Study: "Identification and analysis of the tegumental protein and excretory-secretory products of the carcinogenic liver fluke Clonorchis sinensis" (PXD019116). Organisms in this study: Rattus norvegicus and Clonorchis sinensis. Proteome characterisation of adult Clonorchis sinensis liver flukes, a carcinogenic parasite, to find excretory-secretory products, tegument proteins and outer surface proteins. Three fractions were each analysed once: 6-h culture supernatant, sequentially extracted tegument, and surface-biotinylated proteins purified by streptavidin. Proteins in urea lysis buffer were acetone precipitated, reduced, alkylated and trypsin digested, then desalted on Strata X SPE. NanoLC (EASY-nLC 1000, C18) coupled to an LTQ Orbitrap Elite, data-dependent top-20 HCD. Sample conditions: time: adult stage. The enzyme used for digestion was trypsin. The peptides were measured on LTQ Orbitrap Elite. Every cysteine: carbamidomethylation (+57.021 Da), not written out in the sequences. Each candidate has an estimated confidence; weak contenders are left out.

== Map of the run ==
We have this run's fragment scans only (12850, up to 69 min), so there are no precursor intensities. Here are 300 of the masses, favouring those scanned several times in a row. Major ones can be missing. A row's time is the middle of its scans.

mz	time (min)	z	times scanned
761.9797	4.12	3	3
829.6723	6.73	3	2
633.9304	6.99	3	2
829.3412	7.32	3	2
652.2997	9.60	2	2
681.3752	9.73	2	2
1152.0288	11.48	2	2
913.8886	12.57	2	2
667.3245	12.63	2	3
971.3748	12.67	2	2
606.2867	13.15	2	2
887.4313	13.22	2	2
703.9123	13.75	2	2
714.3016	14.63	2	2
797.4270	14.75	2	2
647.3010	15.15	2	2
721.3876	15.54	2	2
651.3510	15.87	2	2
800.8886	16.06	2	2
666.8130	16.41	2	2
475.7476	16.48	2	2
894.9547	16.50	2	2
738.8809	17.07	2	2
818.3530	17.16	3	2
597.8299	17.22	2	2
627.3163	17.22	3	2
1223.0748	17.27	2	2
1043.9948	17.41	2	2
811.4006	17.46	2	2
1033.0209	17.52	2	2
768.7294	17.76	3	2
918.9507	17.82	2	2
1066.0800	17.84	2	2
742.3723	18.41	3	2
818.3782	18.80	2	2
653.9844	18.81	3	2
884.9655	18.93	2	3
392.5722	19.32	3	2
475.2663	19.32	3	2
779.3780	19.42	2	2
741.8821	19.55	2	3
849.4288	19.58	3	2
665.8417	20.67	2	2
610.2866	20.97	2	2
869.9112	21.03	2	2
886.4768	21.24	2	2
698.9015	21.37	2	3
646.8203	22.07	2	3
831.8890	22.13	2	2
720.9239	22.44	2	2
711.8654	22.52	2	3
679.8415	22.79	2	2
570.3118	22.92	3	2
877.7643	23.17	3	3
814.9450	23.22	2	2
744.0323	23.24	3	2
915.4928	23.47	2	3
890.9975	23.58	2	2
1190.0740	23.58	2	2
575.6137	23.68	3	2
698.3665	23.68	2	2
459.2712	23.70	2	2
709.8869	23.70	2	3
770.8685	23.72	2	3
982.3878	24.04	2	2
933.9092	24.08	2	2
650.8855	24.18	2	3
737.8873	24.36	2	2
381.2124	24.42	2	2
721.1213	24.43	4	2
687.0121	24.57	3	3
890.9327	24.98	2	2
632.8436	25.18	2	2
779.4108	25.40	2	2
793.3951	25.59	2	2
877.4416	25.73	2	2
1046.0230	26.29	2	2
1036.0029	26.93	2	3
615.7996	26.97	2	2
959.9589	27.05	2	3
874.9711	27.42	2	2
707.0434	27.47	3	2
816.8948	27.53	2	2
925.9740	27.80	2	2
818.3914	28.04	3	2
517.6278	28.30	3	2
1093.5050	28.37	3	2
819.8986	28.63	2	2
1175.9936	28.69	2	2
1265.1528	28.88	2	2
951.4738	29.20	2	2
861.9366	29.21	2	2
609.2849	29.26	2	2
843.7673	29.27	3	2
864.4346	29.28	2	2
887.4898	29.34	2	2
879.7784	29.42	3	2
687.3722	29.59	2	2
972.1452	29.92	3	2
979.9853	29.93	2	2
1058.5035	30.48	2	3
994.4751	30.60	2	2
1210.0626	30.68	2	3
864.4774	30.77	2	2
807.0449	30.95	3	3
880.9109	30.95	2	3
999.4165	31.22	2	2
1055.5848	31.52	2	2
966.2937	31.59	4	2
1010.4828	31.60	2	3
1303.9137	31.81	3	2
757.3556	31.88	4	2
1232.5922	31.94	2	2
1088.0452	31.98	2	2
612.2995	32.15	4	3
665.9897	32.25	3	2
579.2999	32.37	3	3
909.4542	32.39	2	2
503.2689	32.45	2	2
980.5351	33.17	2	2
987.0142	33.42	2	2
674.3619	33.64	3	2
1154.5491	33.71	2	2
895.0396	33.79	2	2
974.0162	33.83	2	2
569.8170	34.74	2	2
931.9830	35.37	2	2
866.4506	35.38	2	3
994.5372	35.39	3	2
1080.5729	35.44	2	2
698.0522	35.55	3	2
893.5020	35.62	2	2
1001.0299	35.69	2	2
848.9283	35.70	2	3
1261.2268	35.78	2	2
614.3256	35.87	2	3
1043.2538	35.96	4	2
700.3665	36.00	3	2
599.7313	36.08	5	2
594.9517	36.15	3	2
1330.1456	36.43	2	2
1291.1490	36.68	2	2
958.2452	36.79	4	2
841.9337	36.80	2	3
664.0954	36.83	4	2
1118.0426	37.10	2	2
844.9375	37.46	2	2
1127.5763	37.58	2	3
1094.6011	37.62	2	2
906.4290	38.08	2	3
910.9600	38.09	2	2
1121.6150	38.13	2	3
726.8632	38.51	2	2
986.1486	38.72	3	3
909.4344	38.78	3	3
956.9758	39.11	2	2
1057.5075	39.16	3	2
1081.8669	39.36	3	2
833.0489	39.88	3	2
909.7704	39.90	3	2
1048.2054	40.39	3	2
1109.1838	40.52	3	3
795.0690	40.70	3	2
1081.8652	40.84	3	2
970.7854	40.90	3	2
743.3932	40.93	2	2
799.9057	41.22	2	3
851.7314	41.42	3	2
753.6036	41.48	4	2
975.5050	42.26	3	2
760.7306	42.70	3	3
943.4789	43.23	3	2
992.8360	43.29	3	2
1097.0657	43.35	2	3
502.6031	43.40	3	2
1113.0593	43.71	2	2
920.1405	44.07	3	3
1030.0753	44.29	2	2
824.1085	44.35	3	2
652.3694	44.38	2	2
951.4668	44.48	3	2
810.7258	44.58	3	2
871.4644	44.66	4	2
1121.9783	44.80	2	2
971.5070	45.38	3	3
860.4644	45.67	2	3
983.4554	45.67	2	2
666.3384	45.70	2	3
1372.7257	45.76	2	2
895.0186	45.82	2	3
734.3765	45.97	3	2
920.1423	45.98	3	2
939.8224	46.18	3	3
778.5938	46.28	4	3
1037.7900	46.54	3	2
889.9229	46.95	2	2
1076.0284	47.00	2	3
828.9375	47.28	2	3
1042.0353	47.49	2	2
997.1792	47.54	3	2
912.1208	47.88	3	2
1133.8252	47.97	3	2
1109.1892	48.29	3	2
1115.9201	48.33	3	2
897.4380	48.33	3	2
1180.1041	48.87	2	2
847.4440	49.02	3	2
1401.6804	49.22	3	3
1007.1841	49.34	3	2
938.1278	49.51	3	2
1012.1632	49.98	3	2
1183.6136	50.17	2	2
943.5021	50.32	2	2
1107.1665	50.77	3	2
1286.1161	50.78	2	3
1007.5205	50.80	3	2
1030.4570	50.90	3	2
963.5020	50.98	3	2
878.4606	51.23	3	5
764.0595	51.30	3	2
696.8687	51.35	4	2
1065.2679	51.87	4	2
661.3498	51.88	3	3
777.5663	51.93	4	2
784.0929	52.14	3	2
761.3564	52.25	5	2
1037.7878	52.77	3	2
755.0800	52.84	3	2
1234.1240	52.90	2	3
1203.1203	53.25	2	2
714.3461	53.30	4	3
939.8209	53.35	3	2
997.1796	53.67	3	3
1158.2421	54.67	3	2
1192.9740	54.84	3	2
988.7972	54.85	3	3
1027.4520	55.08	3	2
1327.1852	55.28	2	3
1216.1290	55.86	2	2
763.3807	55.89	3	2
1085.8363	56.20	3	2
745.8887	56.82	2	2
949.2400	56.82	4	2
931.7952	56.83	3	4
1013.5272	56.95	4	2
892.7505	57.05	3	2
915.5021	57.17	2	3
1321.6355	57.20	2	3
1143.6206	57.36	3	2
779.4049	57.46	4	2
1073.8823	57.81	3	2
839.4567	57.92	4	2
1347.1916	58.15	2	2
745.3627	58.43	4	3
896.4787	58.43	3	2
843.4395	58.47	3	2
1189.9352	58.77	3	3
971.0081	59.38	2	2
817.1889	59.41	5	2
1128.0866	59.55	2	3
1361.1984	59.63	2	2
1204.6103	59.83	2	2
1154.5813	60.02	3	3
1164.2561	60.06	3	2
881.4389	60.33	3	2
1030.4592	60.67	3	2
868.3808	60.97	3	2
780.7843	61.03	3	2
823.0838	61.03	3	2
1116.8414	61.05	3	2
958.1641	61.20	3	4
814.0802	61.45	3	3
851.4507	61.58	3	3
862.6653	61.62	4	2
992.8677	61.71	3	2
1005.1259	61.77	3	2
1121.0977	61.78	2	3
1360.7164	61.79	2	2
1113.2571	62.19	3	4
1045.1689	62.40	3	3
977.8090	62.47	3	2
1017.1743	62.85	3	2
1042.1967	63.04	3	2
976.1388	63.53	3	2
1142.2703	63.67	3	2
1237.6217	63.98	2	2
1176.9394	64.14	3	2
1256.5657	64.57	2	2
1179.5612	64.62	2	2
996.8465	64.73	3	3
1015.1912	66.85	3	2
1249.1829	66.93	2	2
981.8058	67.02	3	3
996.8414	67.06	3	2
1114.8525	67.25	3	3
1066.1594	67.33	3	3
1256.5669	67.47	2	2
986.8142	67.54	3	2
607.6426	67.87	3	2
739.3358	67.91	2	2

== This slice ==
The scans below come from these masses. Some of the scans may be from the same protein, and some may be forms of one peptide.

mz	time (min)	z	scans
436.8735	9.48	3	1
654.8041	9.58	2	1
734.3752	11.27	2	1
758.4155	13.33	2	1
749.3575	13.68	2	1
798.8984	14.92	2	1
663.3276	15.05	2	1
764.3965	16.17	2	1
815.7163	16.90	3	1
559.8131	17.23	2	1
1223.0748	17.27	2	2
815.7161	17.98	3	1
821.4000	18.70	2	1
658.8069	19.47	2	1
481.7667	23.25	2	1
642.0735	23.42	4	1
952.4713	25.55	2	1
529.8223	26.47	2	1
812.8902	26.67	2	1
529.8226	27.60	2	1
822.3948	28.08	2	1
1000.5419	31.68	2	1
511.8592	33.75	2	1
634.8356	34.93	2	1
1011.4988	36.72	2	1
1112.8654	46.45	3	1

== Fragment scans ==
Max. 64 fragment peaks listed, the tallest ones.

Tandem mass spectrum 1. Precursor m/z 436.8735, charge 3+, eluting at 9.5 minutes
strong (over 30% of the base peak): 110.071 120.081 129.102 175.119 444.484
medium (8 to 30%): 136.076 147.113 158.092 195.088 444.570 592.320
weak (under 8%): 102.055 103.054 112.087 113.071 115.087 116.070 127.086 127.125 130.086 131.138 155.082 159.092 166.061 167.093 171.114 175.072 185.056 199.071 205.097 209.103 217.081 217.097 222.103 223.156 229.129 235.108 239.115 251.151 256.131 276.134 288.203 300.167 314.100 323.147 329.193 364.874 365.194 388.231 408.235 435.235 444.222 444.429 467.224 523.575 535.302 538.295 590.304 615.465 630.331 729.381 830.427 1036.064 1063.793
Peak assignments: y_1 175.119; y_4 388.231; y_5 535.302; y_6 592.320; y_7 729.381; y_7++ 365.194; y_8 830.427; y_1-NH3 158.092; y_2-NH3 229.129; y_3-NH3 300.167; a_2 235.108; int(HG-CO) 167.093; int(HG) 195.088; int(SE-H2O) 199.071; int(GF) 205.097; int(SE) 217.081; int(TH) 239.115; int(GFA) 276.134; Imm-E 102.055; Imm-H 110.071; Imm-R-NH3 112.087; Imm-F 120.081
Possible peptides:
1. FDSETHGFAAAR 0.95

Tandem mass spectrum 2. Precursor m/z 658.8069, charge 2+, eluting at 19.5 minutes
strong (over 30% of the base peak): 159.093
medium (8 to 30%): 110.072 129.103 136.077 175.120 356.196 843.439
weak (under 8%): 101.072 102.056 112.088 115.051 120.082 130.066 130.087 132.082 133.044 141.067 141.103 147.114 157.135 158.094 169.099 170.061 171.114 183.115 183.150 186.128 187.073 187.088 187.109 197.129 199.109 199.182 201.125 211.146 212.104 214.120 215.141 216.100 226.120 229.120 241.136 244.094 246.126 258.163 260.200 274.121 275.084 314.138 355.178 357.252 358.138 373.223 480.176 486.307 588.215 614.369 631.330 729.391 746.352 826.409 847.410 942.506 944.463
Peak assignments: y_1 147.114; y_2 260.200; y_3 357.252; y_5 631.330; y_6 746.352; y_7 847.410; y_8 944.463; b_2 187.073; y_1-H2O 129.103; y_1-NH3 130.087; int(PTD) 314.138; int(PTDCN) 588.215; Imm-E 102.056; Imm-C(cam) 133.044; Imm-W 159.093
Possible peptides:
1. GEWPTDCNPLK 0.99

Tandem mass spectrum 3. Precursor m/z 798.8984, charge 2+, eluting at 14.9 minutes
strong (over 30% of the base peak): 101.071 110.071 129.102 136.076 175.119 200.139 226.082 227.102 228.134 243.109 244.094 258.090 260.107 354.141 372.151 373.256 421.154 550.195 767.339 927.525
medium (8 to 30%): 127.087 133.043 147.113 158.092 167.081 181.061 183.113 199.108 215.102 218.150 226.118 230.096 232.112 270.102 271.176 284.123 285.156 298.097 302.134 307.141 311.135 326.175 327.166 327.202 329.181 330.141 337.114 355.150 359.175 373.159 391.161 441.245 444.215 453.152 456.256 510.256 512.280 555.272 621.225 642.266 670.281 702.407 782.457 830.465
Peak assignments: y_1 175.119; y_3 373.256; y_6 702.407; y_7 830.465; y_8 927.525; b_2 215.102; b_3 302.134; y_1-NH3 158.092; b_3-H2O 284.123; int(PQT) 327.166; Imm-Q 101.071; Imm-H 110.071; Imm-C(cam) 133.043
Possible peptides:
1. VDSACHPQTIDVVR 0.99

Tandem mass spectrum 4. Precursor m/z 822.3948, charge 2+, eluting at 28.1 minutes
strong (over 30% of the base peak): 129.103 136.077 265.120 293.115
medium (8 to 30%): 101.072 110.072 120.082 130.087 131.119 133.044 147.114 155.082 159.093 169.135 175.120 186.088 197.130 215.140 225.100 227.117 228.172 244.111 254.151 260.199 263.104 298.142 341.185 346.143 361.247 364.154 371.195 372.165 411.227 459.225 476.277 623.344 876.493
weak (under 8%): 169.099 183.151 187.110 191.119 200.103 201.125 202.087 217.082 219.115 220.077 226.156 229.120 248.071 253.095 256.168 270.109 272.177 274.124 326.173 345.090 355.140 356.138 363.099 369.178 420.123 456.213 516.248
Peak assignments: y_1 147.114; y_2 260.199; y_3 361.247; y_4 476.277; y_5 623.344; y_8 876.493; b_2 293.115; y_1-H2O 129.103; y_1-NH3 130.087; a_2 265.120; int(GP) 155.082; int(PV-CO) 169.135; int(PV) 197.130; int(TL) 215.140; int(DT) 217.082; int(CS-CO) 220.077; int(CS) 248.071; int(GPV) 254.151; int(FD) 263.104; int(DGP) 270.109; int(IC) 274.124; int(CSD-H2O) 345.090; int(FDT-H2O) 346.143; int(CSD) 363.099; int(FDT) 364.154; int(DGPV) 369.178; int(CSDG) 420.123; int(PVFD) 459.225; Imm-F 120.082; Imm-C(cam) 133.044; Imm-Y 136.077
Possible peptides:
1. YEICSDGPVFDTLK 0.99

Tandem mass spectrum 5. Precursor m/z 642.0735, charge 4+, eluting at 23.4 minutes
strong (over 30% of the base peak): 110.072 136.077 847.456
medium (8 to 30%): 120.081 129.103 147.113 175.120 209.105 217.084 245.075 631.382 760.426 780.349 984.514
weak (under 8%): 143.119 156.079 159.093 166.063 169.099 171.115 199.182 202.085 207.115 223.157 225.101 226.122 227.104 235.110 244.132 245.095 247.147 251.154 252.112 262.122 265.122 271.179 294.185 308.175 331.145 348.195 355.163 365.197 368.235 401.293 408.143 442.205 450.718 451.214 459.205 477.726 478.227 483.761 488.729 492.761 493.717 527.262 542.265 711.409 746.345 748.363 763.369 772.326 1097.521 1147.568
Peak assignments: y_1 175.120; y_3 401.293; y_5 631.382; y_6 760.426; y_7 847.456; y_8 984.514; y_8++ 492.761; y_9 1147.568; y_12++ 748.363; b_2 244.132; b_6 763.369; b_7++ 450.718; y_2-NH3 271.179; y_8-H2O++ 483.761; b_2-H2O 226.122; b_2-NH3 227.104; b_3-H2O 355.163; b_6-NH3 746.345; b_7-NH3++ 442.205; b_8-NH3++ 477.726; b_9-NH3++ 527.262; int(AV-CO) 143.119; int(AV) 171.115; int(NS) 202.085; int(HA) 209.105; int(SE) 217.084; int(HS) 225.101; int(VF) 247.147; int(NH) 252.112; int(FN) 262.122; int(HAV) 308.175; int(LNH) 365.197; int(DEY) 408.143; Imm-H 110.072; Imm-F 120.081; Imm-Y 136.077; b_8-NH3++ iso1 478.227
Possible peptides:
1. KDEYLNHAVFNSYHSETELLR 0.99

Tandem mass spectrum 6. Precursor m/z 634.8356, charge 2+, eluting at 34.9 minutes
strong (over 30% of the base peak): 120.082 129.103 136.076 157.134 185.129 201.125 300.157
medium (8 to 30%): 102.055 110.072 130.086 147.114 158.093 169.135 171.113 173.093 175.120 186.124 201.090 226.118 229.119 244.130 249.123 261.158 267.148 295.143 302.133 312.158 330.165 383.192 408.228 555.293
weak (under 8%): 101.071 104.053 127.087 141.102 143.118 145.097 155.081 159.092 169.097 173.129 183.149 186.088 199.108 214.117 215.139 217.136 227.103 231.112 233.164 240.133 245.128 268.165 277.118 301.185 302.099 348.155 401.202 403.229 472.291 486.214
Peak assignments: y_1 147.114; y_2 261.158; y_3 408.228; y_4 555.293; b_2 185.129; b_3 300.157; y_1-H2O 129.103; y_1-NH3 130.086; y_2-NH3 244.130; a_2 157.134; int(AEF) 348.155; int(DLTA) 401.202; Imm-E 102.055; Imm-F 120.082
Possible peptides:
1. ALDLTAEFFNK 0.99

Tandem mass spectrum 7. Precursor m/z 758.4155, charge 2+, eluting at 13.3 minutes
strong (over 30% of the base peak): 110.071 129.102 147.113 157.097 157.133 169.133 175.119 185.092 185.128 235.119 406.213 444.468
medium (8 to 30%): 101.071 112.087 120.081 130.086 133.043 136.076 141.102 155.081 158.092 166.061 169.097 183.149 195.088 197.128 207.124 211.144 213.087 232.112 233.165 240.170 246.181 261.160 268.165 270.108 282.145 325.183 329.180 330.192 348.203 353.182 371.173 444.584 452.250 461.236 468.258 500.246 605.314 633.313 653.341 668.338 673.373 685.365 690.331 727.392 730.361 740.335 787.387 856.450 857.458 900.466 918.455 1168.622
Peak assignments: y_1 147.113; y_2 246.181; y_3 406.213; y_6 673.373; y_13 1168.622; y_14++ 653.341; b_2 211.144; b_3 348.203; b_9 730.361; b_11 900.466; b_15++ 685.365; y_1-H2O 129.102; y_1-NH3 130.086; b_3-H2O 330.192; a_2 183.149; int(PGI) 268.165; int(PIC) 371.173; Imm-H 110.071; Imm-C(cam) 133.043
Possible peptides:
1. IPHGGGGPGIGPICVK 0.99

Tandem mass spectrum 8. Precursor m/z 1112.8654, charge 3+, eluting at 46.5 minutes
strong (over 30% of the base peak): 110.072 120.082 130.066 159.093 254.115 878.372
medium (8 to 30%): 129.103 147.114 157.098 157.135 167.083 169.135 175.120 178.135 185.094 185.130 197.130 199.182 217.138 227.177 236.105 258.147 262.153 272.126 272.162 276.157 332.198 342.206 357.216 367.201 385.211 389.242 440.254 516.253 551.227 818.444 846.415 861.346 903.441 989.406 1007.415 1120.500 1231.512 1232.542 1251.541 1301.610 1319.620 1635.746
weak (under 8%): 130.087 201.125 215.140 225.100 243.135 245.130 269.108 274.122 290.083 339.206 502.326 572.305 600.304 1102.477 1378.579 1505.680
Peak assignments: y_1 175.120; y_2 262.153; y_4 551.227; y_7 878.372; y_8 1007.415; y_9 1120.500; y_10 1251.541; y_14 1635.746; b_2 227.177; b_3 342.206; b_7 846.415; b_8 903.441; b_12 1319.620; y_7-NH3 861.346; y_8-H2O 989.406; b_12-H2O 1301.610; a_2 199.182; int(PS-CO) 157.098; int(PS-H2O) 167.083; int(PV-CO) 169.135; int(PS) 185.094; int(PV) 197.130; int(SL) 201.125; int(IE-CO) 215.140; int(IE) 243.135; int(PSS-H2O) 254.115; int(PSS) 272.126; int(SW) 274.122; int(EC) 290.083; int(PSSL) 385.211; int(PSSLM) 516.253; Imm-H 110.072; Imm-F 120.082; Imm-W 159.093
Possible peptides:
1. LIDYGFHGPTMSWPVPSSLMIEPTECESR 0.99

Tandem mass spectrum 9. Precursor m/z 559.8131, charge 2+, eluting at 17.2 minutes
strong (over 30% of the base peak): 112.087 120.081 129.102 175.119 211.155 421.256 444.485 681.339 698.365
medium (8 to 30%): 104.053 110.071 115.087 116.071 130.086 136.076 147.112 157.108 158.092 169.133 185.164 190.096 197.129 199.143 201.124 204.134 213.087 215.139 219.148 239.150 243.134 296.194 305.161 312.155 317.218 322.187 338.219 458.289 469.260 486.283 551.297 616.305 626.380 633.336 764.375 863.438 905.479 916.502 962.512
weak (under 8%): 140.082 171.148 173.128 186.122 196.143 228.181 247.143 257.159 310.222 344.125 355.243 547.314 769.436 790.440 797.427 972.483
Peak assignments: y_1 175.119; y_2 322.187; y_3 421.256; y_5 633.336; y_6 764.375; y_7 863.438; y_8 962.512; b_3 355.243; b_4 486.283; b_6 698.365; b_7 797.427; y_1-H2O 157.108; y_1-NH3 158.092; y_2-NH3 305.161; y_5-NH3 616.305; b_2-NH3 239.150; b_3-NH3 338.219; b_4-NH3 469.260; b_6-NH3 681.339; a_2 228.181; a_4 458.289; a_7 769.436; p-NH3++ 551.297; int(VV-CO) 171.148; int(VV) 199.143; int(PD) 213.087; int(VF-CO) 219.148; int(VF) 247.143; int(PDV) 312.155; int(MPD) 344.125; Imm-M 104.053; Imm-R-NH3 112.087; Imm-F 120.081
Possible peptides:
1. RVVMPDVFR 0.99

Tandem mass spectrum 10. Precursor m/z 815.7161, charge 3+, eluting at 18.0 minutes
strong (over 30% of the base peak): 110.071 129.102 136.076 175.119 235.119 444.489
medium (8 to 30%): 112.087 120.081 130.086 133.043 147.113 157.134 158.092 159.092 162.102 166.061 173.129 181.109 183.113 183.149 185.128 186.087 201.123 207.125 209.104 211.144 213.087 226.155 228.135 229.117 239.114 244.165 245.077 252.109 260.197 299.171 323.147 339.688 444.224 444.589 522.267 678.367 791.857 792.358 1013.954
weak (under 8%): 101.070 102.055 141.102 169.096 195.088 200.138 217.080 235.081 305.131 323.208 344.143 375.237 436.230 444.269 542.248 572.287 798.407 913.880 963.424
Peak assignments: y_1 175.119; y_4 522.267; y_5 678.367; y_5++ 339.688; y_12++ 791.857; y_15++ 963.424; y_16++ 1013.954; b_2 185.128; y_1-NH3 158.092; a_2 157.134; int(VED) 344.143; Imm-E 102.055; Imm-H 110.071; Imm-R-NH3 112.087; Imm-C(cam) 133.043; Imm-Y 136.076; Imm-W 159.092; y_12++ iso1 792.358
Possible peptides:
1. LAPHTVEDVTCNEWDRPYSR 0.90

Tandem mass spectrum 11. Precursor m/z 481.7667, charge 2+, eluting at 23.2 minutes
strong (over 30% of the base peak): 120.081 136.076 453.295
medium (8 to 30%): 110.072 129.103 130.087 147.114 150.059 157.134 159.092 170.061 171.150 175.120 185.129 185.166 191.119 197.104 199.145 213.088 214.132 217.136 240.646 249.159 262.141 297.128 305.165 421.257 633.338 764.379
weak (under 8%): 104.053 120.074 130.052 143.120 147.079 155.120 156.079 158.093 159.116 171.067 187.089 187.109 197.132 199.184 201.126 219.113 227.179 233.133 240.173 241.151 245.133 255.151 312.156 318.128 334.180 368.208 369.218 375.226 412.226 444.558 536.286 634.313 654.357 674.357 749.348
Compared with scan 9, the neutral mass is about 156.09 Da lighter. The peaks in common include scan 9's y_1, y_3, y_5 and y_6. Moved by the same mass: that scan's b_3 to 199.145 (b_2 here).
Peak assignments: y_1 175.120; y_3 421.257; y_4 536.286; y_5 633.338; y_6 764.379; b_2 199.145; y_1-NH3 158.093; y_2-NH3 305.165; a_2 171.150; int(PDV) 312.156; Imm-M 104.053; Imm-F 120.081
Possible peptides:
1. VVMPDVFR 0.98

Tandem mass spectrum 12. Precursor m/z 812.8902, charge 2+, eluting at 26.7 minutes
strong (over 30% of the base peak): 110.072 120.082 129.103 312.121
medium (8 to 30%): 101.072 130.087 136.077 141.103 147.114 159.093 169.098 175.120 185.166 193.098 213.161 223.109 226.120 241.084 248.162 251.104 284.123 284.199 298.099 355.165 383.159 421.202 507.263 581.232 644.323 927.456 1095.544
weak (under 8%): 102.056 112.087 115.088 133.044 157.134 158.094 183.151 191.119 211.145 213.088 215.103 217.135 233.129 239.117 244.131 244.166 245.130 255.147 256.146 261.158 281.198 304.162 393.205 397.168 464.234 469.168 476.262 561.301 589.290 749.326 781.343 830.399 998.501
Peak assignments: y_1 147.114; y_2 248.162; y_4 507.263; y_5 644.323; y_6 830.399; y_7 927.456; y_7++ 464.234; y_8 998.501; y_9 1095.544; b_2 241.084; b_3 312.121; b_4 383.159; y_1-H2O 129.103; y_1-NH3 130.087; a_2 213.088; a_3 284.123; a_4 355.165; int(PA-CO) 141.103; int(PA) 169.098; int(FP-CO) 217.135; int(FP) 245.130; int(HC) 298.099; int(HCV) 397.168; int(PWH) 421.202; int(PWHC) 581.232; int(PAPWH) 589.290; int(PAPWHC) 749.326; Imm-Q 101.072; Imm-E 102.056; Imm-H 110.072; Imm-F 120.082; Imm-C(cam) 133.044; Imm-W 159.093
Possible peptides:
1. (pyro)-QEAAFPAPWHCVTK 0.99

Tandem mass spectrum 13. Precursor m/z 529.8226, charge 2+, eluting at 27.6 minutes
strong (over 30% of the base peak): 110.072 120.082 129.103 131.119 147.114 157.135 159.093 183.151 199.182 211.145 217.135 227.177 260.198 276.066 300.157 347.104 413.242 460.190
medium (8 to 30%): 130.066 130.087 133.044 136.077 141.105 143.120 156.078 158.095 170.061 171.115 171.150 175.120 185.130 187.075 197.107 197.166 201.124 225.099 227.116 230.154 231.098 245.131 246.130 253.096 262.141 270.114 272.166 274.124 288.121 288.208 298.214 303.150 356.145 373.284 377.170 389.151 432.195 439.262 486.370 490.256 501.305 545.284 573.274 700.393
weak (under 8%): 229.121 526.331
Peak assignments: y_1 147.114; y_2 260.198; y_3 373.284; y_4 486.370; b_2 274.124; b_3 389.151; b_4 460.190; b_5 573.274; y_1-H2O 129.103; y_1-NH3 130.087; a_2 246.130; a_4 432.195; Imm-C(cam) 133.044
Possible peptides:
1. LCDALILIK 0.99

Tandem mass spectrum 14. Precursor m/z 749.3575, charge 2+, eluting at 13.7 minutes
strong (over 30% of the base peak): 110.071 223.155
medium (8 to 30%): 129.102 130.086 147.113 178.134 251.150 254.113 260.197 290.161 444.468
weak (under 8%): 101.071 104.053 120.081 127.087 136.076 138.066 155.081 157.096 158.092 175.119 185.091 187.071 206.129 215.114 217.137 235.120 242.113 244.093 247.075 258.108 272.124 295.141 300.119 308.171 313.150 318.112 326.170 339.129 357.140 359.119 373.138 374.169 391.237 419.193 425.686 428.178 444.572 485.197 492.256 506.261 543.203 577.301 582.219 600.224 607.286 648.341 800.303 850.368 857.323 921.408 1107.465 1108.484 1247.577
Peak assignments: y_1 147.113; y_2 260.197; y_3 391.237; y_4 506.261; y_5 577.301; y_6 648.341; b_2 251.150; b_3 308.171; b_5 492.256; b_6 607.286; b_8 850.368; b_8++ 425.686; b_9 921.408; b_11 1107.465; y_1-H2O 129.102; y_1-NH3 130.086; b_3-H2O 290.161; a_2 223.155; int(GP-CO) 127.087; int(GP) 155.081; int(PS-CO) 157.096; int(PS) 185.091; int(DA) 187.071; int(GPS) 242.113; int(DQ) 244.093; int(DM) 247.075; int(DAA) 258.108; int(PSD) 300.119; int(ADM) 318.112; int(GPSD) 357.140; int(DQD) 359.119; int(DAAD) 373.138; int(PSDQ) 428.178; int(PSDQD) 543.203; Imm-Q 101.071; Imm-M 104.053; Imm-H 110.071
Possible peptides:
1. HIGPSDQDAADMLK 0.99

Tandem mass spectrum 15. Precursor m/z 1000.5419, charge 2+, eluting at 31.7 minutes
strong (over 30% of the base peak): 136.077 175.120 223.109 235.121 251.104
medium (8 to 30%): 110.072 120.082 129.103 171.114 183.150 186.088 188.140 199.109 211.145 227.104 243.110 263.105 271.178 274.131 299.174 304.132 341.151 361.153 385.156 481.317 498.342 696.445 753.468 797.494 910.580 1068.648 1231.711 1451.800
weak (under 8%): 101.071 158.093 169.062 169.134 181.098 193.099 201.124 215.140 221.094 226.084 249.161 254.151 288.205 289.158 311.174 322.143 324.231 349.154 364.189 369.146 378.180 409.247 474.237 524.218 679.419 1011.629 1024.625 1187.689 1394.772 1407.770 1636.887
Peak assignments: y_1 175.120; y_2 288.205; y_4 498.342; y_6 696.445; y_7 797.494; y_8 910.580; y_9 1011.629; y_10 1068.648; y_11 1231.711; y_12 1394.772; y_13 1451.800; y_15 1636.887; b_2 251.104; b_3 364.189; y_1-NH3 158.093; y_2-NH3 271.178; y_4-NH3 481.317; y_6-NH3 679.419; a_2 223.109; int(IG) 171.114; int(TP-H2O) 181.098; int(PI-CO) 183.150; int(GQ) 186.088; int(GY-CO) 193.099; int(TP) 199.109; int(PI) 211.145; int(TI) 215.140; int(GY) 221.094; int(GQG) 243.110; int(IGQ) 299.174; int(YGT-H2O) 304.132; int(YGT) 322.143; int(PII) 324.231; int(QGY) 349.154; int(PTPI) 409.247; Imm-Q 101.071; Imm-Y 136.077
Possible peptides:
1. SYIGQGYYGTITPTPIIR 0.99

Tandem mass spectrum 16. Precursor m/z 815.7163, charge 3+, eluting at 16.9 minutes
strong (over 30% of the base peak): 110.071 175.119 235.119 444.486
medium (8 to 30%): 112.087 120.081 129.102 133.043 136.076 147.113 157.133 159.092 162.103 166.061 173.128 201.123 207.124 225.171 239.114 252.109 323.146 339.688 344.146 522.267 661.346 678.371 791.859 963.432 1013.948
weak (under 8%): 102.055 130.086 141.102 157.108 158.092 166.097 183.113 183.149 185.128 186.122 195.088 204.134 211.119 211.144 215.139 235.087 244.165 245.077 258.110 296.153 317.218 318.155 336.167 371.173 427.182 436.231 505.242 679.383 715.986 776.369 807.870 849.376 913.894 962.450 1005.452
The same precursor as scan 10. The peaks in common include that scan's b_2, y_1, y_4, y_5, y_5++, y_12++, y_15++ and y_16++.
Peak assignments: y_1 175.119; y_4 522.267; y_5 678.371; y_5++ 339.688; y_12++ 791.859; y_13++ 849.376; y_14++ 913.894; y_15++ 963.432; y_16++ 1013.948; b_2 185.128; b_16++ 962.450; y_1-H2O 157.108; y_1-NH3 158.092; y_4-NH3 505.242; y_5-NH3 661.346; y_6-NH3 776.369; y_16-NH3++ 1005.452; a_2 157.133; int(PHT-H2O) 318.155; int(PHT) 336.167; int(VED) 344.146; Imm-E 102.055; Imm-H 110.071; Imm-R-NH3 112.087; Imm-C(cam) 133.043; Imm-Y 136.076; Imm-W 159.092
Possible peptides:
1. LAPHTVEDVTCNEWDRPYSR 0.90

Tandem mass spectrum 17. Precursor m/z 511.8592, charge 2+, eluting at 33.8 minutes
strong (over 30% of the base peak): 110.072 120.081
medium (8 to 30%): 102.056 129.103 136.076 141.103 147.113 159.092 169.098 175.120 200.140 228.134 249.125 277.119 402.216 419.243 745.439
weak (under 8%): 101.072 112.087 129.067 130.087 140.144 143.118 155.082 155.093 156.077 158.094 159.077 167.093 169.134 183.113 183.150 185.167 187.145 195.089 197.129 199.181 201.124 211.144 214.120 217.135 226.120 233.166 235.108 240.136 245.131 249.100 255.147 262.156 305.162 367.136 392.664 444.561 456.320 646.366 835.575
Peak assignments: none
Possible peptides: unidentified

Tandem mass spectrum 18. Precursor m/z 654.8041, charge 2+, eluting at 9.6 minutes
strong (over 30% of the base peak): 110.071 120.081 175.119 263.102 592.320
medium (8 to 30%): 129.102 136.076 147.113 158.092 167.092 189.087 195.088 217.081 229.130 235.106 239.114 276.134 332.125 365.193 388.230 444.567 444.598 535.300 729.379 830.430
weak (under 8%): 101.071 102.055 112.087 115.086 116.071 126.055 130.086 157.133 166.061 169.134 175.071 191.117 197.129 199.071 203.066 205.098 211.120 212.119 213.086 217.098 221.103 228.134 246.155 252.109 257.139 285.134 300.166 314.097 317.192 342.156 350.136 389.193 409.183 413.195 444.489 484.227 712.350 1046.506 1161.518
Same neutral mass as scan 1, at another charge and at about the same time. Recurring here: scan 1's y_1, y_4, y_5, y_6, y_7, y_7++ and y_8.
Peak assignments: y_1 175.119; y_2 246.155; y_3 317.192; y_4 388.230; y_5 535.300; y_6 592.320; y_7 729.379; y_7++ 365.193; y_8 830.430; y_10 1046.506; y_11 1161.518; b_2 263.102; b_3 350.136; y_1-NH3 158.092; y_2-NH3 229.130; y_3-NH3 300.166; y_7-NH3 712.350; b_3-H2O 332.125; a_2 235.106; int(HG-CO) 167.092; int(DS-CO) 175.071; int(SE-CO) 189.087; int(HG) 195.088; int(SE-H2O) 199.071; int(DS) 203.066; int(GF) 205.098; int(TH-CO) 211.120; int(SE) 217.081; int(TH-H2O) 221.103; int(TH) 239.114; int(GFA) 276.134; int(HGF) 342.156; int(HGFA) 413.195; Imm-E 102.055; Imm-H 110.071; Imm-R-NH3 112.087; Imm-F 120.081
Possible peptides:
1. FDSETHGFAAAR 0.99

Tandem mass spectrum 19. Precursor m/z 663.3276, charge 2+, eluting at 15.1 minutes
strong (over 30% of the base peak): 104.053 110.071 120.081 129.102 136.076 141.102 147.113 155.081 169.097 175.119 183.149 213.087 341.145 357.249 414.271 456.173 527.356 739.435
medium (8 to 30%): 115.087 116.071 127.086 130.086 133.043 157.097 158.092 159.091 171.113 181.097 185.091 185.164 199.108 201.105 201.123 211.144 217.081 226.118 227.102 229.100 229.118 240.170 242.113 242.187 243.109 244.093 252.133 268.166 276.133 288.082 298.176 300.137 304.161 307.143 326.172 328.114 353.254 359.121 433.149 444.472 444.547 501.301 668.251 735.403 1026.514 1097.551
Peak assignments: y_1 147.113; y_3 357.249; y_4 414.271; y_5 527.356; y_7 739.435; y_10 1026.514; y_11 1097.551; b_2 229.100; b_3 300.137; y_1-H2O 129.102; y_1-NH3 130.086; y_2-H2O 242.187; a_2 201.105; int(PAG) 226.118; int(AGD) 244.093; int(IGP) 268.166; int(GDD) 288.082; int(PDI) 326.172; int(DDP) 328.114; int(PAGD) 341.145; int(AGDD) 359.121; int(PAGDD) 456.173; Imm-M 104.053
Possible peptides:
1. MPAGDDPDIGPIK 0.99

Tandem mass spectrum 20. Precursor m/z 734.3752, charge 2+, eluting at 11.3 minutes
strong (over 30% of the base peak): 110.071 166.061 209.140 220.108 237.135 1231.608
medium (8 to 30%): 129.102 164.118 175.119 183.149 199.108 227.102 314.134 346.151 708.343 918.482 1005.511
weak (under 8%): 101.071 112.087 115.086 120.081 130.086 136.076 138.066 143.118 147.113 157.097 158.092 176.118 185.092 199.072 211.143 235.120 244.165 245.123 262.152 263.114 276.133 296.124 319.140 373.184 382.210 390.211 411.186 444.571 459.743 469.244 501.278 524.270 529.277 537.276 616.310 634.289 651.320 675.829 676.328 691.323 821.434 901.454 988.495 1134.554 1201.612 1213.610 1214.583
Peak assignments: y_1 175.119; y_2 262.152; y_3 390.211; y_4 537.276; y_5 651.320; y_6 708.343; y_7 821.434; y_8 918.482; y_8++ 459.743; y_9 1005.511; y_10 1134.554; y_11 1231.608; y_11++ 616.310; b_2 237.135; y_1-NH3 158.092; y_2-NH3 245.123; y_3-NH3 373.184; y_5-NH3 634.289; y_6-NH3 691.323; y_8-NH3 901.454; y_9-NH3 988.495; y_11-H2O 1213.610; y_11-NH3 1214.583; y_12-H2O++ 675.829; y_12-NH3++ 676.328; a_2 209.140; int(SP-CO) 157.097; int(PI-CO) 183.149; int(SP) 185.092; int(PE-CO) 199.108; int(PI) 211.143; int(PE) 227.102; int(HP) 235.120; int(FQ) 276.133; int(PES-H2O) 296.124; int(PES) 314.134; int(GNF) 319.140; int(PIGN) 382.210; int(PESP) 411.186; int(PESPI) 524.270; int(PIGNF) 529.277; Imm-Q 101.071; Imm-H 110.071; Imm-R-NH3 112.087; Imm-F 120.081
Possible peptides:
1. VHPESPIGNFQSR 0.99

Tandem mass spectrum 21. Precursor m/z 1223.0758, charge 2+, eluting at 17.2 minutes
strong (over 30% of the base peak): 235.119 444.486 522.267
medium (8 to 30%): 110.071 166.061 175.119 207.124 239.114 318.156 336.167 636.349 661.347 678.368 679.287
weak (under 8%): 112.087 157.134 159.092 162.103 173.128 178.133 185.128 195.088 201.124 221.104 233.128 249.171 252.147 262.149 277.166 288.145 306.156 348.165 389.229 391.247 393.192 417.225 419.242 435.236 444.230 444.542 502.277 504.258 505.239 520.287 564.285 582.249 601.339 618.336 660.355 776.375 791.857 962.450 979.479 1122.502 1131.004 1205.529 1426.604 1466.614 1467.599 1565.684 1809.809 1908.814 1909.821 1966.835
Same neutral mass as scan 16, at another charge and at about the same time. Recurring here: scan 16's b_2, y_1, y_4, y_5 and y_12++.
Peak assignments: y_1 175.119; y_2 262.149; y_4 522.267; y_5 678.368; y_7 979.479; y_12++ 791.857; y_18++ 1131.004; b_2 185.128; b_4 419.242; b_5 520.287; y_4-H2O 504.258; y_4-NH3 505.239; y_5-H2O 660.355; y_5-NH3 661.347; y_6-NH3 776.375; y_9-NH3 1205.529; y_11-NH3 1466.614; y_12-NH3 1565.684; y_15-NH3 1908.814; y_18-NH3++ 1122.502; b_5-H2O 502.277; a_2 157.134; a_4 391.247; int(APH) 306.156; int(PHT-H2O) 318.156; int(PHT) 336.167; int(RPY) 417.225; int(PHTV) 435.236; Imm-H 110.071; Imm-R-NH3 112.087; Imm-W 159.092; y_15-NH3 iso1 1909.821
Possible peptides:
1. LAPHTVEDVTCNEWDRPYSR 0.90

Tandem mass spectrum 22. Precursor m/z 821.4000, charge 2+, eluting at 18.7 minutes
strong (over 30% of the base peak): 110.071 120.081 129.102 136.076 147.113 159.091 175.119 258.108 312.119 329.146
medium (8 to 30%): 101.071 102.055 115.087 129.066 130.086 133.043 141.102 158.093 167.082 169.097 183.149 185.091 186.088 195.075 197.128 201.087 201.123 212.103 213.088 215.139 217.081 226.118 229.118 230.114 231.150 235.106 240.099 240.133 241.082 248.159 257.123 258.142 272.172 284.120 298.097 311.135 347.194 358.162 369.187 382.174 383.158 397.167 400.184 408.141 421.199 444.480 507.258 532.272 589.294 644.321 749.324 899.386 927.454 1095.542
Compared with scan 12, this peptide measures about 17.02 Da heavier. Shared peaks include scan 12's y_1, y_2, y_4, y_5, y_7 and y_9. Shifted by that mass: that scan's b_2 to 258.108, b_3 to 329.146, b_4 to 400.184.
Peak assignments: y_1 147.113; y_2 248.159; y_4 507.258; y_5 644.321; y_7 927.454; y_9 1095.542; b_2 258.108; b_3 329.146; b_4 400.184; y_1-H2O 129.102; y_1-NH3 130.086; b_2-H2O 240.099; b_2-NH3 241.082; b_3-H2O 311.135; b_3-NH3 312.119; b_4-H2O 382.174; b_4-NH3 383.158; a_1 101.071; a_2 230.114; int(PA-CO) 141.102; int(PA) 169.097; int(EA) 201.087; int(VT) 201.123; int(HC) 298.097; int(HCV) 397.167; int(PWH) 421.199; int(PAPWHC) 749.324; Imm-E 102.055; Imm-H 110.071; Imm-F 120.081; Imm-C(cam) 133.043; Imm-W 159.091
Possible peptides:
1. QEAAFPAPWHCVTK 0.99

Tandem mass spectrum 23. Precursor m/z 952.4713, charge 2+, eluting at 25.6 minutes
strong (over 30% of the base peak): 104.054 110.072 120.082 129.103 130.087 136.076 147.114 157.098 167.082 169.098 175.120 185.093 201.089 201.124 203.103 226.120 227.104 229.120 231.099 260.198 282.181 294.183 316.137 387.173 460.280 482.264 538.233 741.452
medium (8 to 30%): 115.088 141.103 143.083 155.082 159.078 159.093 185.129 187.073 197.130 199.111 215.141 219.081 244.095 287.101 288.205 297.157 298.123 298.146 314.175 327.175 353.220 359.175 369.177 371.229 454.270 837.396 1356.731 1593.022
Peak assignments: none
Possible peptides: no reliable match

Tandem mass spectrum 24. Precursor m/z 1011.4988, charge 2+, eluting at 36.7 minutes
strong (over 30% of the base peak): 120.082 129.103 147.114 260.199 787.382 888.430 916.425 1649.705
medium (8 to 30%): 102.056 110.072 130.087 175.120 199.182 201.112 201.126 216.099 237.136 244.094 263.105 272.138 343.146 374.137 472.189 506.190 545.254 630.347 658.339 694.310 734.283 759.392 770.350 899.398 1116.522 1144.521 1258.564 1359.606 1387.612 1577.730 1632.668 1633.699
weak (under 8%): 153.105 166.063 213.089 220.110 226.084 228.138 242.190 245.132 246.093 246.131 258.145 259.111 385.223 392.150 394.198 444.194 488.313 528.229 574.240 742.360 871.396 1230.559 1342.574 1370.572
Peak assignments: y_1 147.114; y_2 260.199; y_4 488.313; b_2 272.138; b_3 385.223; b_4 545.254; b_5 658.339; b_6 787.382; b_7 916.425; b_9 1144.521; b_10 1258.564; b_11 1387.612; b_11++ 694.310; b_13 1649.705; y_1-H2O 129.103; y_1-NH3 130.087; y_2-H2O 242.190; b_4-NH3 528.229; b_6-NH3 770.350; b_7-NH3 899.398; b_11-NH3 1370.572; b_13-NH3 1632.668; a_5 630.347; a_6 759.392; a_7 888.430; a_9 1116.522; a_11 1359.606; int(NE-CO) 216.099; int(NE-H2O) 226.084; int(NE) 244.094; int(MN) 246.093; int(FD) 263.105; int(PMN) 343.146; int(EFD-H2O) 374.137; int(EFD) 392.150; int(EPMN) 472.189; int(NEFD) 506.190; int(PMNEFD) 734.283; Imm-E 102.056; Imm-F 120.082
Possible peptides:
1. RDLCLEEPMNEFDILK 0.99

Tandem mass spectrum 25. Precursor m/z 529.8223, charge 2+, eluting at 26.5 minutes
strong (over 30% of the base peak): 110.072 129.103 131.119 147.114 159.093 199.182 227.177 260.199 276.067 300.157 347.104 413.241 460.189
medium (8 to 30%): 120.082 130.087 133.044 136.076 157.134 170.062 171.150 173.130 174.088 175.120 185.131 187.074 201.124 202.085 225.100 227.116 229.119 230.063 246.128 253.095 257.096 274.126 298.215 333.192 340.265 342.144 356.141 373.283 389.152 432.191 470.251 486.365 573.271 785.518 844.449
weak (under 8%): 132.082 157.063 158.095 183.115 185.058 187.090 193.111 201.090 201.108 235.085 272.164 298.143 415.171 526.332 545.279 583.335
The same precursor as scan 13. Shared peaks include scan 13's b_2, b_3, b_4, b_5, y_1, y_2, y_3 and y_4.
Peak assignments: y_1 147.114; y_2 260.199; y_3 373.283; y_4 486.365; y_7 785.518; b_2 274.126; b_3 389.152; b_4 460.189; b_5 573.271; y_1-H2O 129.103; y_1-NH3 130.087; a_2 246.128; a_4 432.191; a_5 545.279; Imm-C(cam) 133.044
Possible peptides:
1. LCDALILIK 0.99

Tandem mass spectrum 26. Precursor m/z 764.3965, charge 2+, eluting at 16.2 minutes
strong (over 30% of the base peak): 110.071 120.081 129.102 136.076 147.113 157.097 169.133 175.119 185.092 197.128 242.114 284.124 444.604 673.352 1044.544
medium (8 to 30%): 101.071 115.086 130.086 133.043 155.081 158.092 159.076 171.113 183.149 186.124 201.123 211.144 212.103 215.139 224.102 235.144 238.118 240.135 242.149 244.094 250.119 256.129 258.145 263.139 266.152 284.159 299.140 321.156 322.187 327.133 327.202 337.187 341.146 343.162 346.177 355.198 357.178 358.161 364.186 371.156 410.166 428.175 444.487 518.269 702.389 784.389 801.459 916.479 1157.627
Peak assignments: y_1 175.119; y_5 518.269; y_7 702.389; y_8 801.459; y_9 916.479; y_11 1044.544; y_12 1157.627; b_2 185.092; b_3 242.114; b_4 371.156; y_1-NH3 158.092; b_3-H2O 224.102; a_2 157.097; a_4 343.162; int(IGS-H2O) 240.135; int(LGA) 242.149; int(GAD) 244.094; int(IGS) 258.145; int(PGE) 284.124; int(GELG) 357.178; Imm-Q 101.071
Possible peptides:
1. SPGELGADVAIGSAQR 0.99

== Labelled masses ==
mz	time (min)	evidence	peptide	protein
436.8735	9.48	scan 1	FDSETHGFAAAR	Carboxymethylenebutenolidase (A0A8T1LZ22)
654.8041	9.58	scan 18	FDSETHGFAAAR	Carboxymethylenebutenolidase (A0A8T1LZ22)
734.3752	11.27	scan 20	VHPESPIGNFQSR	Glycine cleavage system P protein (A0A8T1M2N7)
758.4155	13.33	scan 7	IPHGGGGPGIGPICVK	Glycine cleavage system P protein (A0A8T1M2N7)
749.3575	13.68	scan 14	HIGPSDQDAADMLK	Glycine cleavage system P protein (A0A8T1M2N7)
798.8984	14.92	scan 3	VDSACHPQTIDVVR	Glycine cleavage system P protein (A0A8T1M2N7)
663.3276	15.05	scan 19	MPAGDDPDIGPIK	Carboxymethylenebutenolidase (A0A8T1LZ22)
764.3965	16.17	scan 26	SPGELGADVAIGSAQR	Glycine cleavage system P protein (A0A8T1M2N7)
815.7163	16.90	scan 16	LAPHTVEDVTCNEWDRPYSR	Glycine cleavage system P protein (A0A8T1M2N7)
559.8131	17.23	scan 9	RVVMPDVFR	Carboxymethylenebutenolidase (A0A8T1LZ22)
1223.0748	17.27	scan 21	LAPHTVEDVTCNEWDRPYSR	Glycine cleavage system P protein (A0A8T1M2N7)
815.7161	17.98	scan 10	LAPHTVEDVTCNEWDRPYSR	Glycine cleavage system P protein (A0A8T1M2N7)
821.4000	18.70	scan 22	QEAAFPAPWHCVTK	Glycine cleavage system P protein (A0A8T1M2N7)
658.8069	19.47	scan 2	GEWPTDCNPLK	Glycine cleavage system P protein (A0A8T1M2N7)
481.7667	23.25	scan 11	VVMPDVFR	Carboxymethylenebutenolidase (A0A8T1LZ22)
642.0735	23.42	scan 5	KDEYLNHAVFNSYHSETELLR	Glycine cleavage system P protein (A0A8T1M2N7)
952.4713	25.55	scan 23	unassigned	-
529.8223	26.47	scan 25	LCDALILIK	Glycine cleavage system P protein (A0A8T1M2N7)
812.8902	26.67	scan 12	(pyro)-QEAAFPAPWHCVTK	Glycine cleavage system P protein (A0A8T1M2N7)
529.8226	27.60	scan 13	LCDALILIK	Glycine cleavage system P protein (A0A8T1M2N7)
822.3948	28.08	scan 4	YEICSDGPVFDTLK	Glycine cleavage system P protein (A0A8T1M2N7)
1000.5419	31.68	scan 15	SYIGQGYYGTITPTPIIR	Glycine cleavage system P protein (A0A8T1M2N7)
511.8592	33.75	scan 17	unassigned	-
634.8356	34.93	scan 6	ALDLTAEFFNK	Carboxymethylenebutenolidase (A0A8T1LZ22)
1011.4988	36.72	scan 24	RDLCLEEPMNEFDILK	Glycine cleavage system P protein (A0A8T1M2N7)
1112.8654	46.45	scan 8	LIDYGFHGPTMSWPVPSSLMIEPTECESR	Glycine cleavage system P protein (A0A8T1M2N7)

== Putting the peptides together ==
- Scans 1, 6, 9, 11, 18 and 19: 5 peptides of Carboxymethylenebutenolidase (CSKR_110782, A0A8T1LZ22). These scans cover residues 113-121, 228-240, 257-268 and 283-293 of its 297 residues.
- Scans 2, 3, 4, 5, 7, 8, 10, 12, 13, 14, 15, 16, 20, 21, 22, 24, 25 and 26: 14 peptides of Glycine cleavage system P protein (CSKR_108498, A0A8T1M2N7). These scans cover residues 37-63, 86-101, 115-132, 204-217, 294-309, 417-430, 507-527, 749-764, 881-909, 915-923 and 932-976 of its 1009 residues.